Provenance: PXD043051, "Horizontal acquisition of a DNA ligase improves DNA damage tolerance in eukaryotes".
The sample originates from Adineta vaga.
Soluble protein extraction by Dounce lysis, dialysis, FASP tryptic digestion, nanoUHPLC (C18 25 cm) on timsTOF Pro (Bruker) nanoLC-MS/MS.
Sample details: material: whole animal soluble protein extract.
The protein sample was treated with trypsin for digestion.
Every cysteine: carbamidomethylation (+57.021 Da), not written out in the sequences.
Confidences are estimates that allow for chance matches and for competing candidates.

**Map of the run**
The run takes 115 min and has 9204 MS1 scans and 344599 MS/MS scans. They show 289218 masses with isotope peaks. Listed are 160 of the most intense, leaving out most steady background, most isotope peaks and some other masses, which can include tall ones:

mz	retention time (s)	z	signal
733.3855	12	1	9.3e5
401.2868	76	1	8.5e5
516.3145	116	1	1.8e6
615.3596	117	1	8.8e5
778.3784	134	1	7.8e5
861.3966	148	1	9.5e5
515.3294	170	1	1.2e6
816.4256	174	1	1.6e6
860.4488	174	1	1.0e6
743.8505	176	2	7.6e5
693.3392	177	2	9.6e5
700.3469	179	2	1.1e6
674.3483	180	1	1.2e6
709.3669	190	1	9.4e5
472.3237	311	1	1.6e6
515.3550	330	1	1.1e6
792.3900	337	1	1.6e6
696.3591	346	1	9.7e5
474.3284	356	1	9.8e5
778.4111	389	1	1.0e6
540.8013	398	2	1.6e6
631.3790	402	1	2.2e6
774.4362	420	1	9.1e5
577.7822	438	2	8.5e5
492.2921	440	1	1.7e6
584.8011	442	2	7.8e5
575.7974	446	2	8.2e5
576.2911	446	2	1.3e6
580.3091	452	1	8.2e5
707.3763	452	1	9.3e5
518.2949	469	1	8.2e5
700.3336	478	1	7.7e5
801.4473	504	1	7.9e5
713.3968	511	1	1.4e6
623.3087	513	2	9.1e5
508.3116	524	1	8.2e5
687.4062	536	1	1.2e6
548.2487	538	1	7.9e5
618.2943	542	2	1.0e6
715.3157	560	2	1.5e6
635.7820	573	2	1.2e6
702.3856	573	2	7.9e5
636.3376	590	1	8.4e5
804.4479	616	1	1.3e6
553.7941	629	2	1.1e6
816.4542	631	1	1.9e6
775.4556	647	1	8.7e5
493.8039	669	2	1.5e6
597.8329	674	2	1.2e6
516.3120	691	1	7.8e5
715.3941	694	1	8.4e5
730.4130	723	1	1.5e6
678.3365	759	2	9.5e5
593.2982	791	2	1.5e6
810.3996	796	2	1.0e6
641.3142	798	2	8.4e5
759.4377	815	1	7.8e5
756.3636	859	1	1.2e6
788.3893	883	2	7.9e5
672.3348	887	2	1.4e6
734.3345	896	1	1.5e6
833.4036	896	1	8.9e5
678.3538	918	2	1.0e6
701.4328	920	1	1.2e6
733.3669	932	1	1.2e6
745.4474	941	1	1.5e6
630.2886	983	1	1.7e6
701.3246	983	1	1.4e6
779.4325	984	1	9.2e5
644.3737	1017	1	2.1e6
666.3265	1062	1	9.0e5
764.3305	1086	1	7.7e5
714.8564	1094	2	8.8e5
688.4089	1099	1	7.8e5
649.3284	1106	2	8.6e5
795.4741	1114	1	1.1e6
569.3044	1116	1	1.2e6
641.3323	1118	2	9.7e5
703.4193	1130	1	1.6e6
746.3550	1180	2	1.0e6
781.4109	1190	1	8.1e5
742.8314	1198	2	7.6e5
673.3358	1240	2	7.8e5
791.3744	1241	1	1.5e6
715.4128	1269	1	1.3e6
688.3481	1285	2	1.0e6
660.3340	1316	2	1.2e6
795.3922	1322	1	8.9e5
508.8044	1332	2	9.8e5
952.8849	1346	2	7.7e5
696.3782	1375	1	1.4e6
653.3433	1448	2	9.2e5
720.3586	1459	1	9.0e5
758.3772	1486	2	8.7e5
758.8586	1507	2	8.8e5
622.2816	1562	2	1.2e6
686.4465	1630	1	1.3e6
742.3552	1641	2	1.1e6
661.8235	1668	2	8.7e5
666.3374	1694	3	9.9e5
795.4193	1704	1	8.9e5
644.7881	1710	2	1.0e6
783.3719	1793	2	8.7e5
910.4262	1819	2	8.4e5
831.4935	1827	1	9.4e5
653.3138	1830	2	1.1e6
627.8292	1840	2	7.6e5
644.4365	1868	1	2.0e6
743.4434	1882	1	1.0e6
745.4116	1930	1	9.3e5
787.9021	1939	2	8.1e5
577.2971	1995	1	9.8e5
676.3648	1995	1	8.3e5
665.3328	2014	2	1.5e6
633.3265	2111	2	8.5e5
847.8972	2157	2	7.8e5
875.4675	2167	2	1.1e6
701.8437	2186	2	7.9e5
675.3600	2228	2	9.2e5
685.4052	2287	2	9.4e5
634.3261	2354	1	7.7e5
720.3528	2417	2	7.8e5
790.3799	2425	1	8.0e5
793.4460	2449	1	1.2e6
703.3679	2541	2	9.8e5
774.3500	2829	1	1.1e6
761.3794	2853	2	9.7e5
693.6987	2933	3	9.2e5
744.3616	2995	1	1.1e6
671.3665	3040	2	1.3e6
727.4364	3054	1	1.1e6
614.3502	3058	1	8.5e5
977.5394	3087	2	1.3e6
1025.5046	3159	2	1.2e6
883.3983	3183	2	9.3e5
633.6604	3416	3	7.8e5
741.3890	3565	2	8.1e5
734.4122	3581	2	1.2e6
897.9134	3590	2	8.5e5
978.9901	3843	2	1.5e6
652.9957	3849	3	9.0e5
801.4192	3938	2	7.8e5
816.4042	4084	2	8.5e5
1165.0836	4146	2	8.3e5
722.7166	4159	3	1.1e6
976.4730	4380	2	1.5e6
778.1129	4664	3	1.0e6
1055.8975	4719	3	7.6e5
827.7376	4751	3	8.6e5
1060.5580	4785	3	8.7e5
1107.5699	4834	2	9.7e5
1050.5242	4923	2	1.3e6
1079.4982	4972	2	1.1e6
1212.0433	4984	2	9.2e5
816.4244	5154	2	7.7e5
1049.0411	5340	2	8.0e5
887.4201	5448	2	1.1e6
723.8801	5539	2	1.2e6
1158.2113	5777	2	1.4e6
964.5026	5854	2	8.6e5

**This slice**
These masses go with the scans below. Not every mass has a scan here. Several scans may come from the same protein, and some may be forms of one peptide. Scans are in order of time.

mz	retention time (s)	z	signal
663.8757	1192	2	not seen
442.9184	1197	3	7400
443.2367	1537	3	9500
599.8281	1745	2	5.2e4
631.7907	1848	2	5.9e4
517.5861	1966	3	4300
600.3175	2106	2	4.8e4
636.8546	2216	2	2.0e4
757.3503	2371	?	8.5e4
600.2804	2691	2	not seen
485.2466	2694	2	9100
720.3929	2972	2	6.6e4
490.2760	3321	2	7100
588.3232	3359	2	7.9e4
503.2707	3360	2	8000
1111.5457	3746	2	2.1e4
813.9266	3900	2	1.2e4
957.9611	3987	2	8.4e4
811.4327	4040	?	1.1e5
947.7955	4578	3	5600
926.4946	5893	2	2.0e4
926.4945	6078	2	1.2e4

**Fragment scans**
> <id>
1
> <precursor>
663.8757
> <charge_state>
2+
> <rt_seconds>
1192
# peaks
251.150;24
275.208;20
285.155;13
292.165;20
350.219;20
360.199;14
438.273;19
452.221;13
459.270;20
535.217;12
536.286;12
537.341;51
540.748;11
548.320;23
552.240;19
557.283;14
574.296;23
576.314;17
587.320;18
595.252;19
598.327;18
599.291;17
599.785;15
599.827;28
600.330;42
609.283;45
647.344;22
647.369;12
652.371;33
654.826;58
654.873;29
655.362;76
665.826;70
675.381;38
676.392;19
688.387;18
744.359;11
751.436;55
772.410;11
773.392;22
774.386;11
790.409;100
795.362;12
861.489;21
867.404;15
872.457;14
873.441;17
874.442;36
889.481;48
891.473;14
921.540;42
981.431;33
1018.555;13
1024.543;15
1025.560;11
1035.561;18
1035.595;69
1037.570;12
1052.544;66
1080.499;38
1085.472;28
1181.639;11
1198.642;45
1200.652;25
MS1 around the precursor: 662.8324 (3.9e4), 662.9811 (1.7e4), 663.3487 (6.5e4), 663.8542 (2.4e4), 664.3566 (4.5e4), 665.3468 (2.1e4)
Explained peaks:
- 275.208: y2
- 285.155: int NGL
- 292.165: b2
- 438.273: y3
- 537.341: y4
- 548.320: a5
- 576.314: b5
- 599.827: y10^2
- 652.371: y5
- 654.873: prec-18^2
- 655.362: prec-17^2
- 675.381: b6
- 751.436: y6
- 772.410: b7-18
- 773.392: b7-17
- 790.409: b7
- 861.489: a8
- 872.457: b8-17
- 889.481: b8
- 921.540: y8
- 1018.555: y9-17
- 1024.543: a9
- 1035.595: y9
- 1052.544: b9
- 1198.642: y10
Proposed sequence: KYNGLVDVYKK (prob. 99%)
Source protein: a variant or close relative of ADP/ATP translocase (XAT740_LOCUS8387, A0A814A1R5, Adineta ricciae)

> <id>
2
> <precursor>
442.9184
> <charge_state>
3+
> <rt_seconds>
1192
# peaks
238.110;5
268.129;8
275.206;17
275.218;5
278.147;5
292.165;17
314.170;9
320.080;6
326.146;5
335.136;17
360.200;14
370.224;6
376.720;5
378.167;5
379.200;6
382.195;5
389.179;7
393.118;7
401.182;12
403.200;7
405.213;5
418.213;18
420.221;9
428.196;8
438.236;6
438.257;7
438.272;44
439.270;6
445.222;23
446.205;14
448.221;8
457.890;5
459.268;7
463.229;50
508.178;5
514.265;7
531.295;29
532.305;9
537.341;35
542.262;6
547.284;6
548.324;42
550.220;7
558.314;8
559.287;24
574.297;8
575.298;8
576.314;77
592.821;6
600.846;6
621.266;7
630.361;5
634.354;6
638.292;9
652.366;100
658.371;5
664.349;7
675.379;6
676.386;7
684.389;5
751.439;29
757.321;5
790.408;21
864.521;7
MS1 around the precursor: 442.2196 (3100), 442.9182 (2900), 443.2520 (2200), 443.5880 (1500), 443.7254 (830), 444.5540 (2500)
Same neutral mass as scan 1, at another charge and at about the same time. Recurring here: that scan's b5, b6, b7, y2, y3, y4, y5 and y6.
Explained peaks:
- 275.206: y2
- 292.165: b2
- 314.170: int VDV
- 335.136: int YNG
- 378.167: int DVY
- 389.179: b3-17
- 438.272: y3
- 445.222: b4-18
- 446.205: b4-17
- 448.221: int YNGL
- 463.229: b4
- 537.341: y4
- 558.314: b5-18
- 559.287: b5-17
- 576.314: b5
- 634.354: y5-18
- 652.366: y5
- 675.379: b6
- 751.439: y6
- 790.408: b7
- 864.521: y7
Proposed sequence: KYNGLVDVYKK (prob. 99%)
Source protein: a variant or close relative of ADP/ATP translocase (XAT740_LOCUS8387, A0A814A1R5, Adineta ricciae)

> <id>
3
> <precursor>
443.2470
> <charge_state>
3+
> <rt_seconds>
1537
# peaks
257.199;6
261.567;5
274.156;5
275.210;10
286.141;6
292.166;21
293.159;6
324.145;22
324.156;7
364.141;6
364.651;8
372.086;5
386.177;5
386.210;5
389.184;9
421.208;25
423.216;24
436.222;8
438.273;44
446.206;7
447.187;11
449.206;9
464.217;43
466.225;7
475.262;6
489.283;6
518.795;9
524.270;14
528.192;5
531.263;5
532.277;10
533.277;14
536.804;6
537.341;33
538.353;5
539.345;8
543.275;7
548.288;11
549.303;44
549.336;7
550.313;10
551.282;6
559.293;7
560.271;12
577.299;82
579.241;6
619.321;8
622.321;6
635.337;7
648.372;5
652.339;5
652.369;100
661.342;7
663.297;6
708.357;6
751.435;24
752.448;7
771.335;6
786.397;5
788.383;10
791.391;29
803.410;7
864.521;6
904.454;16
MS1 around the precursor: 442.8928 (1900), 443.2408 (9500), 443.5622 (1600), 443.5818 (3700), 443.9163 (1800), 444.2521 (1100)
Against scan 1, this peptide measures about 0.98 Da heavier. Recurring here: scan 1's b2, y2, y3, y4, y5 and y6. Moved by the same mass: scan 1's b5 to 577.299, b7 to 791.391.
Explained peaks:
- 257.199: y2-18
- 274.156: b2-18
- 275.210: y2
- 286.141: int N(+0.98)GL
- 292.166: b2
- 389.184: b3-18
- 436.222: a4
- 438.273: y3
- 446.206: b4-18
- 447.187: b4-17
- 449.206: int YN(+0.98)GL
- 464.217: b4
- 518.795: y9^2
- 537.341: y4
- 549.303: a5
- 559.293: b5-18
- 560.271: b5-17
- 577.299: b5
- 635.337: y5-17
- 652.369: y5
- 751.435: y6
- 791.391: b7
- 864.521: y7
Proposed sequence: KYN(+0.98)GLVDVYKK (prob. 90%)
Source protein: a variant or close relative of ADP/ATP translocase (XAT740_LOCUS8387, A0A814A1R5, Adineta ricciae)

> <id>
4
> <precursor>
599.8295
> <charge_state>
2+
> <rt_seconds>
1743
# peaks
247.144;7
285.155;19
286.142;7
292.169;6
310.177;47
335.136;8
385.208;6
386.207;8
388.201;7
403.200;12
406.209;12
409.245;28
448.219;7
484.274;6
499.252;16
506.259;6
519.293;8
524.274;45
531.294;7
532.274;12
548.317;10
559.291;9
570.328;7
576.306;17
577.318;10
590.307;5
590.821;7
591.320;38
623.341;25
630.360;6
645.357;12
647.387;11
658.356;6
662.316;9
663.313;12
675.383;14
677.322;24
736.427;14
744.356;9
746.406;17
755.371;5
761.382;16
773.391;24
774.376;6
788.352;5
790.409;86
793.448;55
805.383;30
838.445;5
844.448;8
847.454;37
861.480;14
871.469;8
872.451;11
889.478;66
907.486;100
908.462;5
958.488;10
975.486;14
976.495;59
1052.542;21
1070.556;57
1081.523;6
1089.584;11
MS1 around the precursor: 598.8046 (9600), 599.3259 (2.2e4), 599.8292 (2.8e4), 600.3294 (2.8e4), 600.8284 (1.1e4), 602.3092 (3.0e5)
Relative to scan 2, the neutral mass is about 128.09 Da lighter. The peaks in common include scan 2's b2, b5, b6 and b7. Moved by the same mass: scan 2's y3 to 310.177 (y2 here), y4 to 409.245 (y3 here), y5 to 524.274 (y4 here), y6 to 623.341 (y5 here), y7 to 736.427 (y6 here).
Explained peaks:
- 285.155: int NGL
- 292.169: b2
- 310.177: y2
- 335.136: int YNG
- 385.208: int GLVD
- 388.201: b3-18
- 406.209: b3
- 409.245: y3
- 448.219: int YNGL
- 506.259: y4-18
- 524.274: y4
- 548.317: a5
- 559.291: b5-17
- 576.306: b5
- 590.821: prec-18^2
- 591.320: prec-17^2
- 623.341: y5
- 647.387: a6
- 658.356: b6-17
- 675.383: b6
- 736.427: y6
- 773.391: b7-17
- 790.409: b7
- 793.448: y7
- 861.480: a8
- 871.469: b8-18
- 872.451: b8-17
- 889.478: b8
- 907.486: y8
- 1052.542: b9
- 1070.556: y9
Proposed sequence: KYNGLVDVYK (prob. 99%)
Source protein: a variant or close relative of ADP/ATP translocase (XAT740_LOCUS8387, A0A814A1R5, Adineta ricciae)

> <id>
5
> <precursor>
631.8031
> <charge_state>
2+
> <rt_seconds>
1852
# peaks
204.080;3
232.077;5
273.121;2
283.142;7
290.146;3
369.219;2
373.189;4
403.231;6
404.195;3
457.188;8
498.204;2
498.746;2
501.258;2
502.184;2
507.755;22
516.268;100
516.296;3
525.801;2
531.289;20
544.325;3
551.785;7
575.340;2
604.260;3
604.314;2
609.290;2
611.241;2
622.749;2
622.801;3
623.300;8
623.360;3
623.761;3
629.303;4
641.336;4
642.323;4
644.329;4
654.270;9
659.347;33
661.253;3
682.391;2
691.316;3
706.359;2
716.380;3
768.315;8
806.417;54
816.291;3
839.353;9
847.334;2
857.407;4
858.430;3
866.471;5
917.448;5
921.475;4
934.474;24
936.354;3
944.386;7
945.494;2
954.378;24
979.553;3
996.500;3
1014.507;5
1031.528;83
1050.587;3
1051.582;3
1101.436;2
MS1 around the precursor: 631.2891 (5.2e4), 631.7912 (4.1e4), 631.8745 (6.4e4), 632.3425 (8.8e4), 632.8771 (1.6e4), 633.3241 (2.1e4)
Explained peaks:
- 204.080: a2
- 232.077: b2
- 273.121: y2-17
- 290.146: y2
- 373.189: int PQF
- 403.231: y3
- 404.195: int QFQ
- 457.188: b4
- 507.755: y8-17^2
- 516.268: y8^2
- 531.289: y4
- 551.785: y9^2
- 604.260: b5
- 622.801: prec-18^2
- 629.303: int PQFQQ
- 641.336: y5-18
- 642.323: y5-17
- 659.347: y5
- 806.417: y6
- 917.448: y7-17
- 934.474: y7
- 1014.507: y8-17
- 1031.528: y8
Proposed sequence: CAPQFQQLDR (prob. 99%)
Source protein: Carboxylesterase type B domain-containing protein (XAT740_LOCUS3297, A0A813TFM7, Adineta ricciae)

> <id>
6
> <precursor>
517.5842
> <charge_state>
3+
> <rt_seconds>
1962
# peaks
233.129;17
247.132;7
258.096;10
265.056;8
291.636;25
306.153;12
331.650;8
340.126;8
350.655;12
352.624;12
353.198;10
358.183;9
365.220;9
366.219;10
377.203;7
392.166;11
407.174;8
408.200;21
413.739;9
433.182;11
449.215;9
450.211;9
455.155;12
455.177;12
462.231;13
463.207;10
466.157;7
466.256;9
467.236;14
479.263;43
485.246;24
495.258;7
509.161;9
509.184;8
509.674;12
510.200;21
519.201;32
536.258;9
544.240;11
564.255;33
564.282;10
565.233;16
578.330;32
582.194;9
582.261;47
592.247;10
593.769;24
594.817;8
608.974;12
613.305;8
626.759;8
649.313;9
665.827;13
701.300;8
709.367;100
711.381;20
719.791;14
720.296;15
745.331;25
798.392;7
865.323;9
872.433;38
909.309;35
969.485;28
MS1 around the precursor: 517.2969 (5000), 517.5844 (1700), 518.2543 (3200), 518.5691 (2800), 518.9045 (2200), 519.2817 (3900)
Explained peaks:
- 291.636: b5^2
- 331.650: b6-17^2
- 353.198: b3-18
- 365.220: y3
- 392.166: int PYM
- 462.231: y4-17
- 467.236: b4-18
- 479.263: y4
- 485.246: b4
- 564.255: b5-18
- 565.233: b5-17
- 578.330: y5
- 582.261: b5
- 593.769: b10^2
- 709.367: y6
- 872.433: y7
- 969.485: y8
Proposed sequence: QNKND(-18.01)PYMVNFAK (prob. 45%)
Source protein: ADP/ATP translocase (XAT740_LOCUS8387, A0A814A1R5, Adineta ricciae), if the peptide is right

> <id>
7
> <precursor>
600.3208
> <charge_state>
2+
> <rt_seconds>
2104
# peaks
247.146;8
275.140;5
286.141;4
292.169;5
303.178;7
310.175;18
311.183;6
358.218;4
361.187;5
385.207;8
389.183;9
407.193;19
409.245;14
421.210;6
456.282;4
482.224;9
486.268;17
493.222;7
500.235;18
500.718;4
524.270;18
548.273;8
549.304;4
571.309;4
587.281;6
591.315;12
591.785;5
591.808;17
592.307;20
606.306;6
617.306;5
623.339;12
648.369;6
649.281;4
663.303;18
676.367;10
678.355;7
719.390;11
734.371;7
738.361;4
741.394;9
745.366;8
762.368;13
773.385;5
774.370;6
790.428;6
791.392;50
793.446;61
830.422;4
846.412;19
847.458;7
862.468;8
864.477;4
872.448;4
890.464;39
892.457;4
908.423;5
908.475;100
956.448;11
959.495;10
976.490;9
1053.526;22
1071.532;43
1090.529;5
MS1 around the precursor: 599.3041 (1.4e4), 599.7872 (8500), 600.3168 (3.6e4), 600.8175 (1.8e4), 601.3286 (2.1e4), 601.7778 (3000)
Relative to scan 4, the neutral mass is about 0.98 Da heavier. Recurring here: that scan's b2, y2, y3, y4, y5 and y7. Moved by the same mass: scan 4's b3 to 407.193, b6 to 676.367, b7 to 791.392, b8 to 890.464, b9 to 1053.526.
Explained peaks:
- 275.140: b2-17
- 286.141: int N(+0.98)GL
- 292.169: b2
- 310.175: y2
- 385.207: int N(+0.98)GLV
- 389.183: b3-18
- 407.193: b3
- 409.245: y3
- 524.270: y4
- 591.315: prec-18^2
- 591.808: prec-17^2
- 592.307: prec-17^2 M+1
- 623.339: y5
- 648.369: a6
- 676.367: b6
- 773.385: b7-18
- 774.370: b7-17
- 791.392: b7
- 793.446: y7
- 862.468: a8
- 872.448: b8-18
- 890.464: b8
- 908.475: y8
- 1053.526: b9
- 1071.532: y9
Proposed sequence: KYN(+0.98)GLVDVYK (prob. 99%)
Source protein: a variant or close relative of ADP/ATP translocase (XAT740_LOCUS8387, A0A814A1R5, Adineta ricciae)

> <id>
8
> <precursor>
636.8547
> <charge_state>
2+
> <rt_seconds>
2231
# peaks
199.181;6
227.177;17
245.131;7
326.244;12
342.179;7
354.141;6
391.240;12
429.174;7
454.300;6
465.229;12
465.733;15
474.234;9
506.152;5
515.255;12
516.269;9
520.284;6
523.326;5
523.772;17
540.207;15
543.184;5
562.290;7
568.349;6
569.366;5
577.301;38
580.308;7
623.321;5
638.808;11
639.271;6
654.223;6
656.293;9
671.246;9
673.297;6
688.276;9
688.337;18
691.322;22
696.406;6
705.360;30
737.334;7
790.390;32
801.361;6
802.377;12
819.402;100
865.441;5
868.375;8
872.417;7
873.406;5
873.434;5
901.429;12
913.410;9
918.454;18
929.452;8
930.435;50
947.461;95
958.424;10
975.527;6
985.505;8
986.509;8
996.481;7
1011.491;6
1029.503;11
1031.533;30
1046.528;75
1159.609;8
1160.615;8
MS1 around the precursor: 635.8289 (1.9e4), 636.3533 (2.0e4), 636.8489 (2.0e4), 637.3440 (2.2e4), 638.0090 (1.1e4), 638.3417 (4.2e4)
Explained peaks:
- 199.181: a2
- 227.177: b2
- 245.131: int ML
- 326.244: b3
- 342.179: int VQN
- 391.240: y3
- 429.174: int NQGE
- 454.300: b4
- 465.229: y8-18^2
- 474.234: y8^2
- 515.255: y9-17^2
- 520.284: y4
- 523.772: y9^2
- 568.349: b5
- 577.301: y5
- 580.308: y10^2
- 688.337: y6-17
- 696.406: b6
- 705.360: y6
- 802.377: y7-17
- 819.402: y7
- 865.441: b8-17
- 929.452: y8-18
- 930.435: y8-17
- 947.461: y8
- 996.481: b9-17
- 1029.503: y9-17
- 1046.528: y9
- 1159.609: y10
- 1160.615: y10 M+1
Proposed sequence: LLVQNQGEMLK (prob. 99%)
Source protein: ADP/ATP translocase (XAT740_LOCUS8387, A0A814A1R5, Adineta ricciae)

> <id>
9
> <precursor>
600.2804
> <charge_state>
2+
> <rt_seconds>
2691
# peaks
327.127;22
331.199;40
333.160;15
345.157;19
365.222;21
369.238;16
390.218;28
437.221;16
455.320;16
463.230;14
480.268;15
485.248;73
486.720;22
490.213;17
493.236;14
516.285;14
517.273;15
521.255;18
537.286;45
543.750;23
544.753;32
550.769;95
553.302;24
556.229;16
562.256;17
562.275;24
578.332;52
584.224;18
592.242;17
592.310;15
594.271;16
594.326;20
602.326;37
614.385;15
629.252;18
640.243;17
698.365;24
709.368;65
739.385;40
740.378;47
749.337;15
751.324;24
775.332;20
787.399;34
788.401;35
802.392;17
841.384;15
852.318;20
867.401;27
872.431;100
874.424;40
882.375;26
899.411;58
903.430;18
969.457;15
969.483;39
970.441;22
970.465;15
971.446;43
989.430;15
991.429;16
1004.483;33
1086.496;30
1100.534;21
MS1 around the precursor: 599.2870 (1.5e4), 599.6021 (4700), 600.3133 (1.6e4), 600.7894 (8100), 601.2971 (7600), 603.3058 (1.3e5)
Explained peaks:
- 327.127: b3
- 345.157: int MVN
- 365.222: y3
- 485.248: y8^2
- 578.332: y5
- 709.368: y6
- 872.431: y7
- 969.483: y8
Proposed sequence: NDPYMVNFAK with an M+1 precursor (prob. 95%)
Source protein: ADP/ATP translocase (XAT740_LOCUS8387, A0A814A1R5, Adineta ricciae)

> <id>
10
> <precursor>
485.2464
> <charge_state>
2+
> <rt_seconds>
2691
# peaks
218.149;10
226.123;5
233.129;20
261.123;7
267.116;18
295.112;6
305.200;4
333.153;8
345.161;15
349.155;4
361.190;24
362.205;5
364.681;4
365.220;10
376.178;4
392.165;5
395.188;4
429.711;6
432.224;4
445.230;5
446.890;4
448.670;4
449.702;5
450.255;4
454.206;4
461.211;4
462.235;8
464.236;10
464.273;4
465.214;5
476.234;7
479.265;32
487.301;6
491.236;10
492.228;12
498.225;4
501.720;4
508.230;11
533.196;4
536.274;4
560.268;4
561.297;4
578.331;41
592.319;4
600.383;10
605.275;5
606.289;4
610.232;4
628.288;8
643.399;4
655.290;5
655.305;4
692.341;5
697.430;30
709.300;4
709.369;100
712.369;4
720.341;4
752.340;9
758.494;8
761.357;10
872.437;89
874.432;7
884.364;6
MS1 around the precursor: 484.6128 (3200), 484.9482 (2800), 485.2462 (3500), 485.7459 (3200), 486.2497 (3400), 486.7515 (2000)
Explained peaks:
- 218.149: y2
- 233.129: a2
- 261.123: b2
- 267.116: int YM-28
- 295.112: int YM
- 345.161: int MVN
- 361.190: int VNF
- 365.220: y3
- 392.165: b3
- 432.224: int VNFA
- 462.235: y4-17
- 476.234: prec-18^2
- 479.265: y4
- 491.236: b4
- 492.228: int MVNF
- 561.297: y5-17
- 578.331: y5
- 605.275: b5
- 692.341: y6-17
- 709.369: y6
- 752.340: b6
- 872.437: y7
Proposed sequence: PYMVNFAK (prob. 99%)
Source protein: ADP/ATP translocase (XAT740_LOCUS8387, A0A814A1R5, Adineta ricciae)

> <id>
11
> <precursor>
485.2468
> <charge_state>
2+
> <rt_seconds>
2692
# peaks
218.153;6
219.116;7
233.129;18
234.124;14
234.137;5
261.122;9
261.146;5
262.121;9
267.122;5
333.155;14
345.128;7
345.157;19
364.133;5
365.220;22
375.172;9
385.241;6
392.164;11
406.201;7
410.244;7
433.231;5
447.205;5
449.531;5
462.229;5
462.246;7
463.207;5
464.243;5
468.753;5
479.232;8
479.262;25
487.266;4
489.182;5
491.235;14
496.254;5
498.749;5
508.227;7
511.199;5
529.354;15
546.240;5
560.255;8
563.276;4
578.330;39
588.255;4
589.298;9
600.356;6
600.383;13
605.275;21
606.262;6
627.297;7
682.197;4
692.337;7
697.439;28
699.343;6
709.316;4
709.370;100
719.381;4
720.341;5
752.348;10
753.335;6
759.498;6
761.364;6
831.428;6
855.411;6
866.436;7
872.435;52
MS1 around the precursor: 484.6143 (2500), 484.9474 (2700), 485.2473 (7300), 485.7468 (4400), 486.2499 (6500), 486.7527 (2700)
Same precursor as scan 10 and at about the same time. Recurring here: that scan's b5, b6, y2, y3, y4, y5, y6 and y7.
Explained peaks:
- 218.153: y2
- 233.129: a2
- 234.124: int NF-28
- 261.122: b2
- 262.121: int NF
- 333.155: int NFA
- 345.157: int MVN
- 365.220: y3
- 392.164: b3
- 479.262: y4
- 491.235: b4
- 578.330: y5
- 588.255: b5-17
- 605.275: b5
- 709.370: y6
- 752.348: b6
- 855.411: y7-17
- 872.435: y7
Proposed sequence: PYMVNFAK (prob. 99%)
Source protein: ADP/ATP translocase (XAT740_LOCUS8387, A0A814A1R5, Adineta ricciae)

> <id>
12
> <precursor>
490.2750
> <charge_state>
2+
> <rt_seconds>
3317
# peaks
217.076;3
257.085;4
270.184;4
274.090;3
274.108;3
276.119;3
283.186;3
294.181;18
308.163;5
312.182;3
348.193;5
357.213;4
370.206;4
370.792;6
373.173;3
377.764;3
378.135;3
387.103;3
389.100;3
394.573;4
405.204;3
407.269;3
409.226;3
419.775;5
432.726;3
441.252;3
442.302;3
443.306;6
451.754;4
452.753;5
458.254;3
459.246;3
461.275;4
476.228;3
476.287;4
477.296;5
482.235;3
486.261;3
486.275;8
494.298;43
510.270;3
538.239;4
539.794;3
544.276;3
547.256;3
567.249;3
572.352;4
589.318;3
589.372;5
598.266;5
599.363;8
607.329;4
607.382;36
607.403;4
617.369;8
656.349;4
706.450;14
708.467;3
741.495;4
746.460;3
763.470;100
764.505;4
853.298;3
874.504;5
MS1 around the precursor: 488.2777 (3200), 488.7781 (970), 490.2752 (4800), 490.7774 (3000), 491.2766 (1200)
Explained peaks:
- 270.184: int GVI
- 274.108: b3
- 294.181: y2
- 348.193: int SLF
- 357.213: int GVIS
- 373.173: b4
- 407.269: y3
- 461.275: int ISLF
- 476.287: y4-18
- 486.261: b5
- 494.298: y4
- 589.372: y5-18
- 607.382: y5
- 706.450: y6
- 763.470: y7
- 874.504: y8-18
Proposed sequence: SEGVISLFK (prob. 99%)
Source protein: a variant or close relative of ADP/ATP translocase (XAT740_LOCUS8387, A0A814A1R5, Adineta ricciae)

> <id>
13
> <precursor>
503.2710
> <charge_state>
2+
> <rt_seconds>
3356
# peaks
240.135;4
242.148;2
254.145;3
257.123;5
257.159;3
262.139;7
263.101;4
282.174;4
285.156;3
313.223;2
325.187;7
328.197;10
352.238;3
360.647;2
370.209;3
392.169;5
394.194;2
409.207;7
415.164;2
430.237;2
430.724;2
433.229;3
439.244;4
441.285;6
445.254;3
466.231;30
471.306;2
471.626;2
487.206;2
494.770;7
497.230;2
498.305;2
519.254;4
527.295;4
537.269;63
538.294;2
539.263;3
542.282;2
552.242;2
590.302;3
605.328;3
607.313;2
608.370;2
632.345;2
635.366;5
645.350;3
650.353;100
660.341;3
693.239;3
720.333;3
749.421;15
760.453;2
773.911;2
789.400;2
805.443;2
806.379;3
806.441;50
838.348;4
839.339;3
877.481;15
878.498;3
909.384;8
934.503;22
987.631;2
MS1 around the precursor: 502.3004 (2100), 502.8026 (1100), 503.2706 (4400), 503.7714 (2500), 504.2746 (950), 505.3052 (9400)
Explained peaks:
- 257.123: b4
- 262.139: y2
- 285.156: int GAGV
- 409.207: y3
- 430.237: y9-18^2
- 439.244: y9^2
- 466.231: y4
- 519.254: y5-18
- 537.269: y5
- 632.345: y6-18
- 650.353: y6
- 749.421: y7
- 806.441: y8
- 877.481: y9
- 934.503: y10
Proposed sequence: AGAGVLAGFDK (prob. 99%)
Source protein: ADP/ATP translocase (XAT740_LOCUS8387, A0A814A1R5, Adineta ricciae)

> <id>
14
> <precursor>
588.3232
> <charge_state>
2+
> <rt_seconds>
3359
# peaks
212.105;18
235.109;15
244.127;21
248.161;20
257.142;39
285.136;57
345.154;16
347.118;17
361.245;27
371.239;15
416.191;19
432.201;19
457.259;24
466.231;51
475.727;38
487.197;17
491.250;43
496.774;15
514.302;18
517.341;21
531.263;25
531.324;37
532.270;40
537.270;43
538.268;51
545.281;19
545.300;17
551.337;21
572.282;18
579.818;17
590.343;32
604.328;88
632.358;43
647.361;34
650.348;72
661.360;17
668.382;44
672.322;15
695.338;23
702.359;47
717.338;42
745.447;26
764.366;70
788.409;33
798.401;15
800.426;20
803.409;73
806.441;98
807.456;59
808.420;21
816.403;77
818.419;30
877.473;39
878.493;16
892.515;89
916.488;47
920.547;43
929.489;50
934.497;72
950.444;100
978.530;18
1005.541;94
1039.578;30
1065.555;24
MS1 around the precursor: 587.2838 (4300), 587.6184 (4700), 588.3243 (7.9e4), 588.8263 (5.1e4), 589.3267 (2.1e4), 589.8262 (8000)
Against scan 13, the neutral mass is about 170.10 Da heavier. The two peak together, so the shorter may have broken off the longer in the ion source. Recurring here: scan 13's y4, y5, y6, y8, y9 and y10.
Explained peaks:
- 244.127: y2-18
- 466.231: y4
- 537.270: y5
- 579.818: prec-17^2
- 650.348: y6
- 806.441: y8
- 877.473: y9
- 916.488: y10-18
- 934.497: y10
- 1005.541: y11
Proposed sequence: GIAGAGVLAGFDK (prob. 99%)
Source protein: ADP/ATP translocase (XAT740_LOCUS8387, A0A814A1R5, Adineta ricciae)

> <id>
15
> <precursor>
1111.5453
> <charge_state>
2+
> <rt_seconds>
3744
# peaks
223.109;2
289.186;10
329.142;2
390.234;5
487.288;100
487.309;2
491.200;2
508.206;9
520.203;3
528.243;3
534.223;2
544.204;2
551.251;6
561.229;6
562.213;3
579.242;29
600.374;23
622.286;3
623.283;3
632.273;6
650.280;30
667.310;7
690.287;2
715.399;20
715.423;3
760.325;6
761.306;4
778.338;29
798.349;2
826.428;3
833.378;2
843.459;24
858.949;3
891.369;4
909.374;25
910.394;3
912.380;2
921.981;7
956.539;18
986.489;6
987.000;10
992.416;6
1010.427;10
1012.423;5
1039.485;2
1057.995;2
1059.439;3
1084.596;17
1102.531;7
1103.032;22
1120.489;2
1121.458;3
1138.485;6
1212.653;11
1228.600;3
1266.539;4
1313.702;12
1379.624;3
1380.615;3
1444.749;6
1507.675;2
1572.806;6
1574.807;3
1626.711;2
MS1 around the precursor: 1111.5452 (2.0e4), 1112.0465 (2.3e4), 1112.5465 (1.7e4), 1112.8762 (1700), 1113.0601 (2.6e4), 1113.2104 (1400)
Explained peaks:
- 223.109: a2
- 289.186: y3
- 390.234: y4
- 487.288: y5
- 508.206: b4
- 561.229: b5-18
- 562.213: b5-17
- 579.242: b5
- 600.374: y6
- 622.286: a6
- 632.273: b6-18
- 650.280: b6
- 715.399: y7
- 760.325: b7-18
- 761.306: b7-17
- 778.338: b7
- 826.428: y8-17
- 843.459: y8
- 891.369: b8-18
- 909.374: b8
- 921.981: y17^2
- 956.539: y9
- 986.489: y18^2
- 992.416: b9-18
- 1010.427: b9
- 1084.596: y10
- 1102.531: prec-18^2
- 1103.032: prec-17^2
- 1120.489: b10-18
- 1121.458: b10-17
- 1138.485: b10
- 1212.653: y11
- 1266.539: b11
- 1313.702: y12
- 1379.624: b12
- 1444.749: y13
- 1507.675: b13
- 1572.806: y14
Proposed sequence: SYEQAAQMTQQLQDLPTAAK (prob. 99%)
Source protein: a variant or close relative of Carboxylesterase type B domain-containing protein (XAT740_LOCUS3297, A0A813TFM7, Adineta ricciae)

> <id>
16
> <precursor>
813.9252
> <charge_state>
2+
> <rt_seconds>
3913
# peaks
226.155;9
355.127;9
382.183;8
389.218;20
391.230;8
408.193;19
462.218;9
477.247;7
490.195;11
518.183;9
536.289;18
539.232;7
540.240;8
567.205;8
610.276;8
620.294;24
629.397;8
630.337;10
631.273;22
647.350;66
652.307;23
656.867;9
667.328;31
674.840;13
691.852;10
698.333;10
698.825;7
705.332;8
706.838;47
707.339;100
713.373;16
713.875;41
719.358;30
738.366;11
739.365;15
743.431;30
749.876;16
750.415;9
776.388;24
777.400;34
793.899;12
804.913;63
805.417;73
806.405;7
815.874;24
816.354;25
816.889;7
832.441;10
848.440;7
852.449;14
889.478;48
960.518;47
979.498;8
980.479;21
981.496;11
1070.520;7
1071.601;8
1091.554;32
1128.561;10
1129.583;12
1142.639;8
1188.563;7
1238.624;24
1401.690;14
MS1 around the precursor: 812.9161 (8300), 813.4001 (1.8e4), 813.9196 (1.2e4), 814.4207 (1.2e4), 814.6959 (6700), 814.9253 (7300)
Explained peaks:
- 226.155: b2
- 389.218: b3
- 408.193: int PYF
- 536.289: b4
- 539.232: int PYFM
- 647.350: y5
- 667.328: b5
- 738.366: b6
- 749.876: y12^2
- 776.388: y6
- 804.913: prec-18^2
- 805.417: prec-17^2
- 889.478: y7
- 960.518: y8
- 980.479: b8
- 1091.554: y9
- 1188.563: b10-18
- 1238.624: y10
- 1401.690: y11
Proposed sequence: KPYFMAIEPEFVR (prob. 99%)
Source protein: Carboxylesterase type B domain-containing protein (XAT740_LOCUS3297, A0A813TFM7, Adineta ricciae)

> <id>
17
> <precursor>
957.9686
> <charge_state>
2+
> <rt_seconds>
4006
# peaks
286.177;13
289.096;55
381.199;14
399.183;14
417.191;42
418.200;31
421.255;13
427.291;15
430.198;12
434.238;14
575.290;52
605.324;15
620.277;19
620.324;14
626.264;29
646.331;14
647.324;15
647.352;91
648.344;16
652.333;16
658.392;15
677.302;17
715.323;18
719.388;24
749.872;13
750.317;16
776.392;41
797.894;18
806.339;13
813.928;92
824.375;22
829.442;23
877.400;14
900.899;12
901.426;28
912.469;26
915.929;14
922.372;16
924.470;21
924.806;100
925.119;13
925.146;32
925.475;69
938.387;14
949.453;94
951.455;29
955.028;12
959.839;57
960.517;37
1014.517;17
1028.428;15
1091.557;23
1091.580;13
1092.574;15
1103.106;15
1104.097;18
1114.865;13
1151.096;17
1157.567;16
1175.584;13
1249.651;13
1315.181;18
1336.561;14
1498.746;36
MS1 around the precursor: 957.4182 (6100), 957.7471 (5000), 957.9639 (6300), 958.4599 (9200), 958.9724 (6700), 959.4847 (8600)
Relative to scan 16, the neutral mass is about 288.09 Da heavier. Recurring here: scan 16's y5, y6, y8, y9 and y12^2. Shifted by that mass: scan 16's b3 to 677.302 (b5 here), b4 to 824.375 (b6 here).
Explained peaks:
- 289.096: b2
- 399.183: b3-18
- 417.191: b3
- 421.255: y3
- 647.352: y5
- 677.302: b5
- 749.872: y12^2
- 776.392: y6
- 813.928: y13^2
- 824.375: b6
- 938.387: b7-17
- 949.453: prec-17^2
- 960.517: y8
- 1091.557: y9
- 1498.746: y12
Proposed sequence: CQKPYFMAIEPEFVR (prob. 99%)
Source protein: Carboxylesterase type B domain-containing protein (XAT740_LOCUS3297, A0A813TFM7, Adineta ricciae)

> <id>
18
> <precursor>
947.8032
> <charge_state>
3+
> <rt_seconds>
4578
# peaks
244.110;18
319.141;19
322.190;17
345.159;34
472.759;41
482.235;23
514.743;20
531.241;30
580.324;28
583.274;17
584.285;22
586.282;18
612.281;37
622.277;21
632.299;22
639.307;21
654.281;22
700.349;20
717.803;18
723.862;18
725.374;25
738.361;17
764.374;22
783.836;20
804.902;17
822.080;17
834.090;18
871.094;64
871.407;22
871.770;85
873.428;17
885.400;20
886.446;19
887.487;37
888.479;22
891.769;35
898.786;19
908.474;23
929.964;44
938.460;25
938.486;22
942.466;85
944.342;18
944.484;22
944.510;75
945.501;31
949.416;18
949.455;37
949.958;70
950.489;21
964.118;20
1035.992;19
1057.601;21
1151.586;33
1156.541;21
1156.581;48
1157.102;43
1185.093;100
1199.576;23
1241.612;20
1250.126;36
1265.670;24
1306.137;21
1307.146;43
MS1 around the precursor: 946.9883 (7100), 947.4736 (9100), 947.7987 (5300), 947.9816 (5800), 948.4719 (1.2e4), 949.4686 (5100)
Explained peaks: -
Proposed sequence: no peptide assigned

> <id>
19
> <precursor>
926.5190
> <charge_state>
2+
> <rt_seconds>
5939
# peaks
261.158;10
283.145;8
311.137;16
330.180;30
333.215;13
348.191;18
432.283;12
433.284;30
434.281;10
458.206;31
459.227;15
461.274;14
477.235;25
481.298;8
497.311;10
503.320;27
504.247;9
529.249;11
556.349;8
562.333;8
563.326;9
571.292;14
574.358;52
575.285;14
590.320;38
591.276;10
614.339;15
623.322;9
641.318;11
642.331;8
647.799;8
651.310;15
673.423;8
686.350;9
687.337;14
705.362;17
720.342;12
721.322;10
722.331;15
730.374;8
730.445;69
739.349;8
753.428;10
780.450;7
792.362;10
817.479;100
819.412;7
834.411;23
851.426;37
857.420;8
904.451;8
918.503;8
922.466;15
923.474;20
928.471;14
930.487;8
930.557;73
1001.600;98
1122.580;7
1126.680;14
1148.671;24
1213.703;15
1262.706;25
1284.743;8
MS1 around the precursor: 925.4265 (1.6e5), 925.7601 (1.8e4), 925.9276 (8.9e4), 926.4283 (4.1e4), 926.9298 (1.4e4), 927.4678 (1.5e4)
Explained peaks:
- 261.158: int FI
- 330.180: b3-18
- 333.215: y3
- 348.191: b3
- 432.283: y4
- 433.284: a4
- 461.274: b4
- 477.235: int SFIE
- 503.320: y5
- 504.247: int FIEN
- 556.349: y6-18
- 574.358: y6
- 590.320: b5
- 673.423: y7
- 686.350: b6-18
- 687.337: b6-17
- 730.445: y8
- 817.479: y9
- 834.411: b7-17
- 851.426: b7
- 904.451: b8-18
- 922.466: b8
- 930.557: y10
- 1001.600: y11
- 1122.580: b10
- 1148.671: y12
- 1262.706: y13
Proposed sequence: LSFIENFALSGVAAVVSK (prob. 65%); or LSFLENFALSGVAAVVSK (prob. 30%)
Source protein: a variant or close relative of ADP/ATP translocase (XAT740_LOCUS8387, A0A814A1R5, Adineta ricciae)

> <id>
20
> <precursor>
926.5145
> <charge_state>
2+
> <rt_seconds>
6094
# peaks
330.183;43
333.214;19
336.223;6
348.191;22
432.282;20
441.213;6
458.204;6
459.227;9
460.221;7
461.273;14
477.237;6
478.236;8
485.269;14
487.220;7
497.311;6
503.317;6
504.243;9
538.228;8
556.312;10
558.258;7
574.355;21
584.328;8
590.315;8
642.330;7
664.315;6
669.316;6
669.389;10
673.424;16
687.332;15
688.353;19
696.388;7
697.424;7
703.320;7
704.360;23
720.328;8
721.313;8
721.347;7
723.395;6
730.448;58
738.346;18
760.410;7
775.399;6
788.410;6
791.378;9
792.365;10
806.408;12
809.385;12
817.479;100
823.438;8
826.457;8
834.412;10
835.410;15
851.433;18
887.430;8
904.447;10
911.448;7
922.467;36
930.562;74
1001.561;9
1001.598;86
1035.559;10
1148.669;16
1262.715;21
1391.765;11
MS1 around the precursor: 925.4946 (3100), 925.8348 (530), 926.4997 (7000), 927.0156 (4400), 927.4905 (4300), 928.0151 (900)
Explained peaks:
- 330.183: b3-18
- 333.214: y3
- 348.191: b3
- 432.282: y4
- 461.273: b4
- 477.237: int SFIE
- 503.317: y5
- 504.243: int FIEN
- 574.355: y6
- 590.315: b5
- 673.424: y7
- 687.332: b6-17
- 696.388: y14^2
- 704.360: b6
- 730.448: y8
- 817.479: y9
- 823.438: a7
- 826.457: y16^2
- 834.412: b7-17
- 851.433: b7
- 904.447: b8-18
- 922.467: b8
- 930.562: y10
- 1001.598: y11
- 1035.559: b9
- 1148.669: y12
- 1262.715: y13
- 1391.765: y14
Proposed sequence: LSFIENFALSGVAAVVSK (prob. 65%); or LSFLENFALSGVAAVVSK (prob. 30%)
Source protein: a variant or close relative of ADP/ATP translocase (XAT740_LOCUS8387, A0A814A1R5, Adineta ricciae)

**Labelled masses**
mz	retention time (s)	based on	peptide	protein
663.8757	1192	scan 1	KYNGLVDVYKK	a variant or close relative of ADP/ATP translocase (A0A814A1R5)
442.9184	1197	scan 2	KYNGLVDVYKK	a variant or close relative of ADP/ATP translocase (A0A814A1R5)
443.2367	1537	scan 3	KYN(+0.98)GLVDVYKK	a variant or close relative of ADP/ATP translocase (A0A814A1R5)
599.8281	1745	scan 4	KYNGLVDVYK	a variant or close relative of ADP/ATP translocase (A0A814A1R5)
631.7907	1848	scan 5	CAPQFQQLDR	Carboxylesterase type B domain-containing protein (A0A813TFM7)
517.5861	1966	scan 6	QNKND(-18.01)PYMVNFAK (only a guess)	ADP/ATP translocase (A0A814A1R5), if the peptide is right
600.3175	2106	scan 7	KYN(+0.98)GLVDVYK	a variant or close relative of ADP/ATP translocase (A0A814A1R5)
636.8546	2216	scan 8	LLVQNQGEMLK	ADP/ATP translocase (A0A814A1R5)
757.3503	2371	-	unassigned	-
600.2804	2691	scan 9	NDPYMVNFAK with an M+1 precursor	ADP/ATP translocase (A0A814A1R5)
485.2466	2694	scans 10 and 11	PYMVNFAK	ADP/ATP translocase (A0A814A1R5)
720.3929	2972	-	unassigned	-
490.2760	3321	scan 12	SEGVISLFK	a variant or close relative of ADP/ATP translocase (A0A814A1R5)
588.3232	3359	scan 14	GIAGAGVLAGFDK	ADP/ATP translocase (A0A814A1R5)
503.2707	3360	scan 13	AGAGVLAGFDK	ADP/ATP translocase (A0A814A1R5)
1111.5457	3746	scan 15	SYEQAAQMTQQLQDLPTAAK	a variant or close relative of Carboxylesterase type B domain-containing protein (A0A813TFM7)
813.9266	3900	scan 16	KPYFMAIEPEFVR	Carboxylesterase type B domain-containing protein (A0A813TFM7)
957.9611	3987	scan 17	CQKPYFMAIEPEFVR	Carboxylesterase type B domain-containing protein (A0A813TFM7)
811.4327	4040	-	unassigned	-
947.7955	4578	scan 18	unassigned	-
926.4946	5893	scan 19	LSFIENFALSGVAAVVSK (I or L uncertain)	a variant or close relative of ADP/ATP translocase (A0A814A1R5)
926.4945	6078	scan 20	LSFIENFALSGVAAVVSK (I or L uncertain)	a variant or close relative of ADP/ATP translocase (A0A814A1R5)

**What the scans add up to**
- Scans 1, 2, 3, 4, 7, 8, 9, 10, 11, 12, 13, 14, 19 and 20: 9 peptides of ADP/ATP translocase (XAT740_LOCUS8387, A0A814A1R5, Adineta ricciae) or of its close relatives. Scan 6 may belong here too.
- Scans 5, 15, 16 and 17: 4 peptides of Carboxylesterase type B domain-containing protein (XAT740_LOCUS3297, A0A813TFM7, Adineta ricciae) or of its close relatives.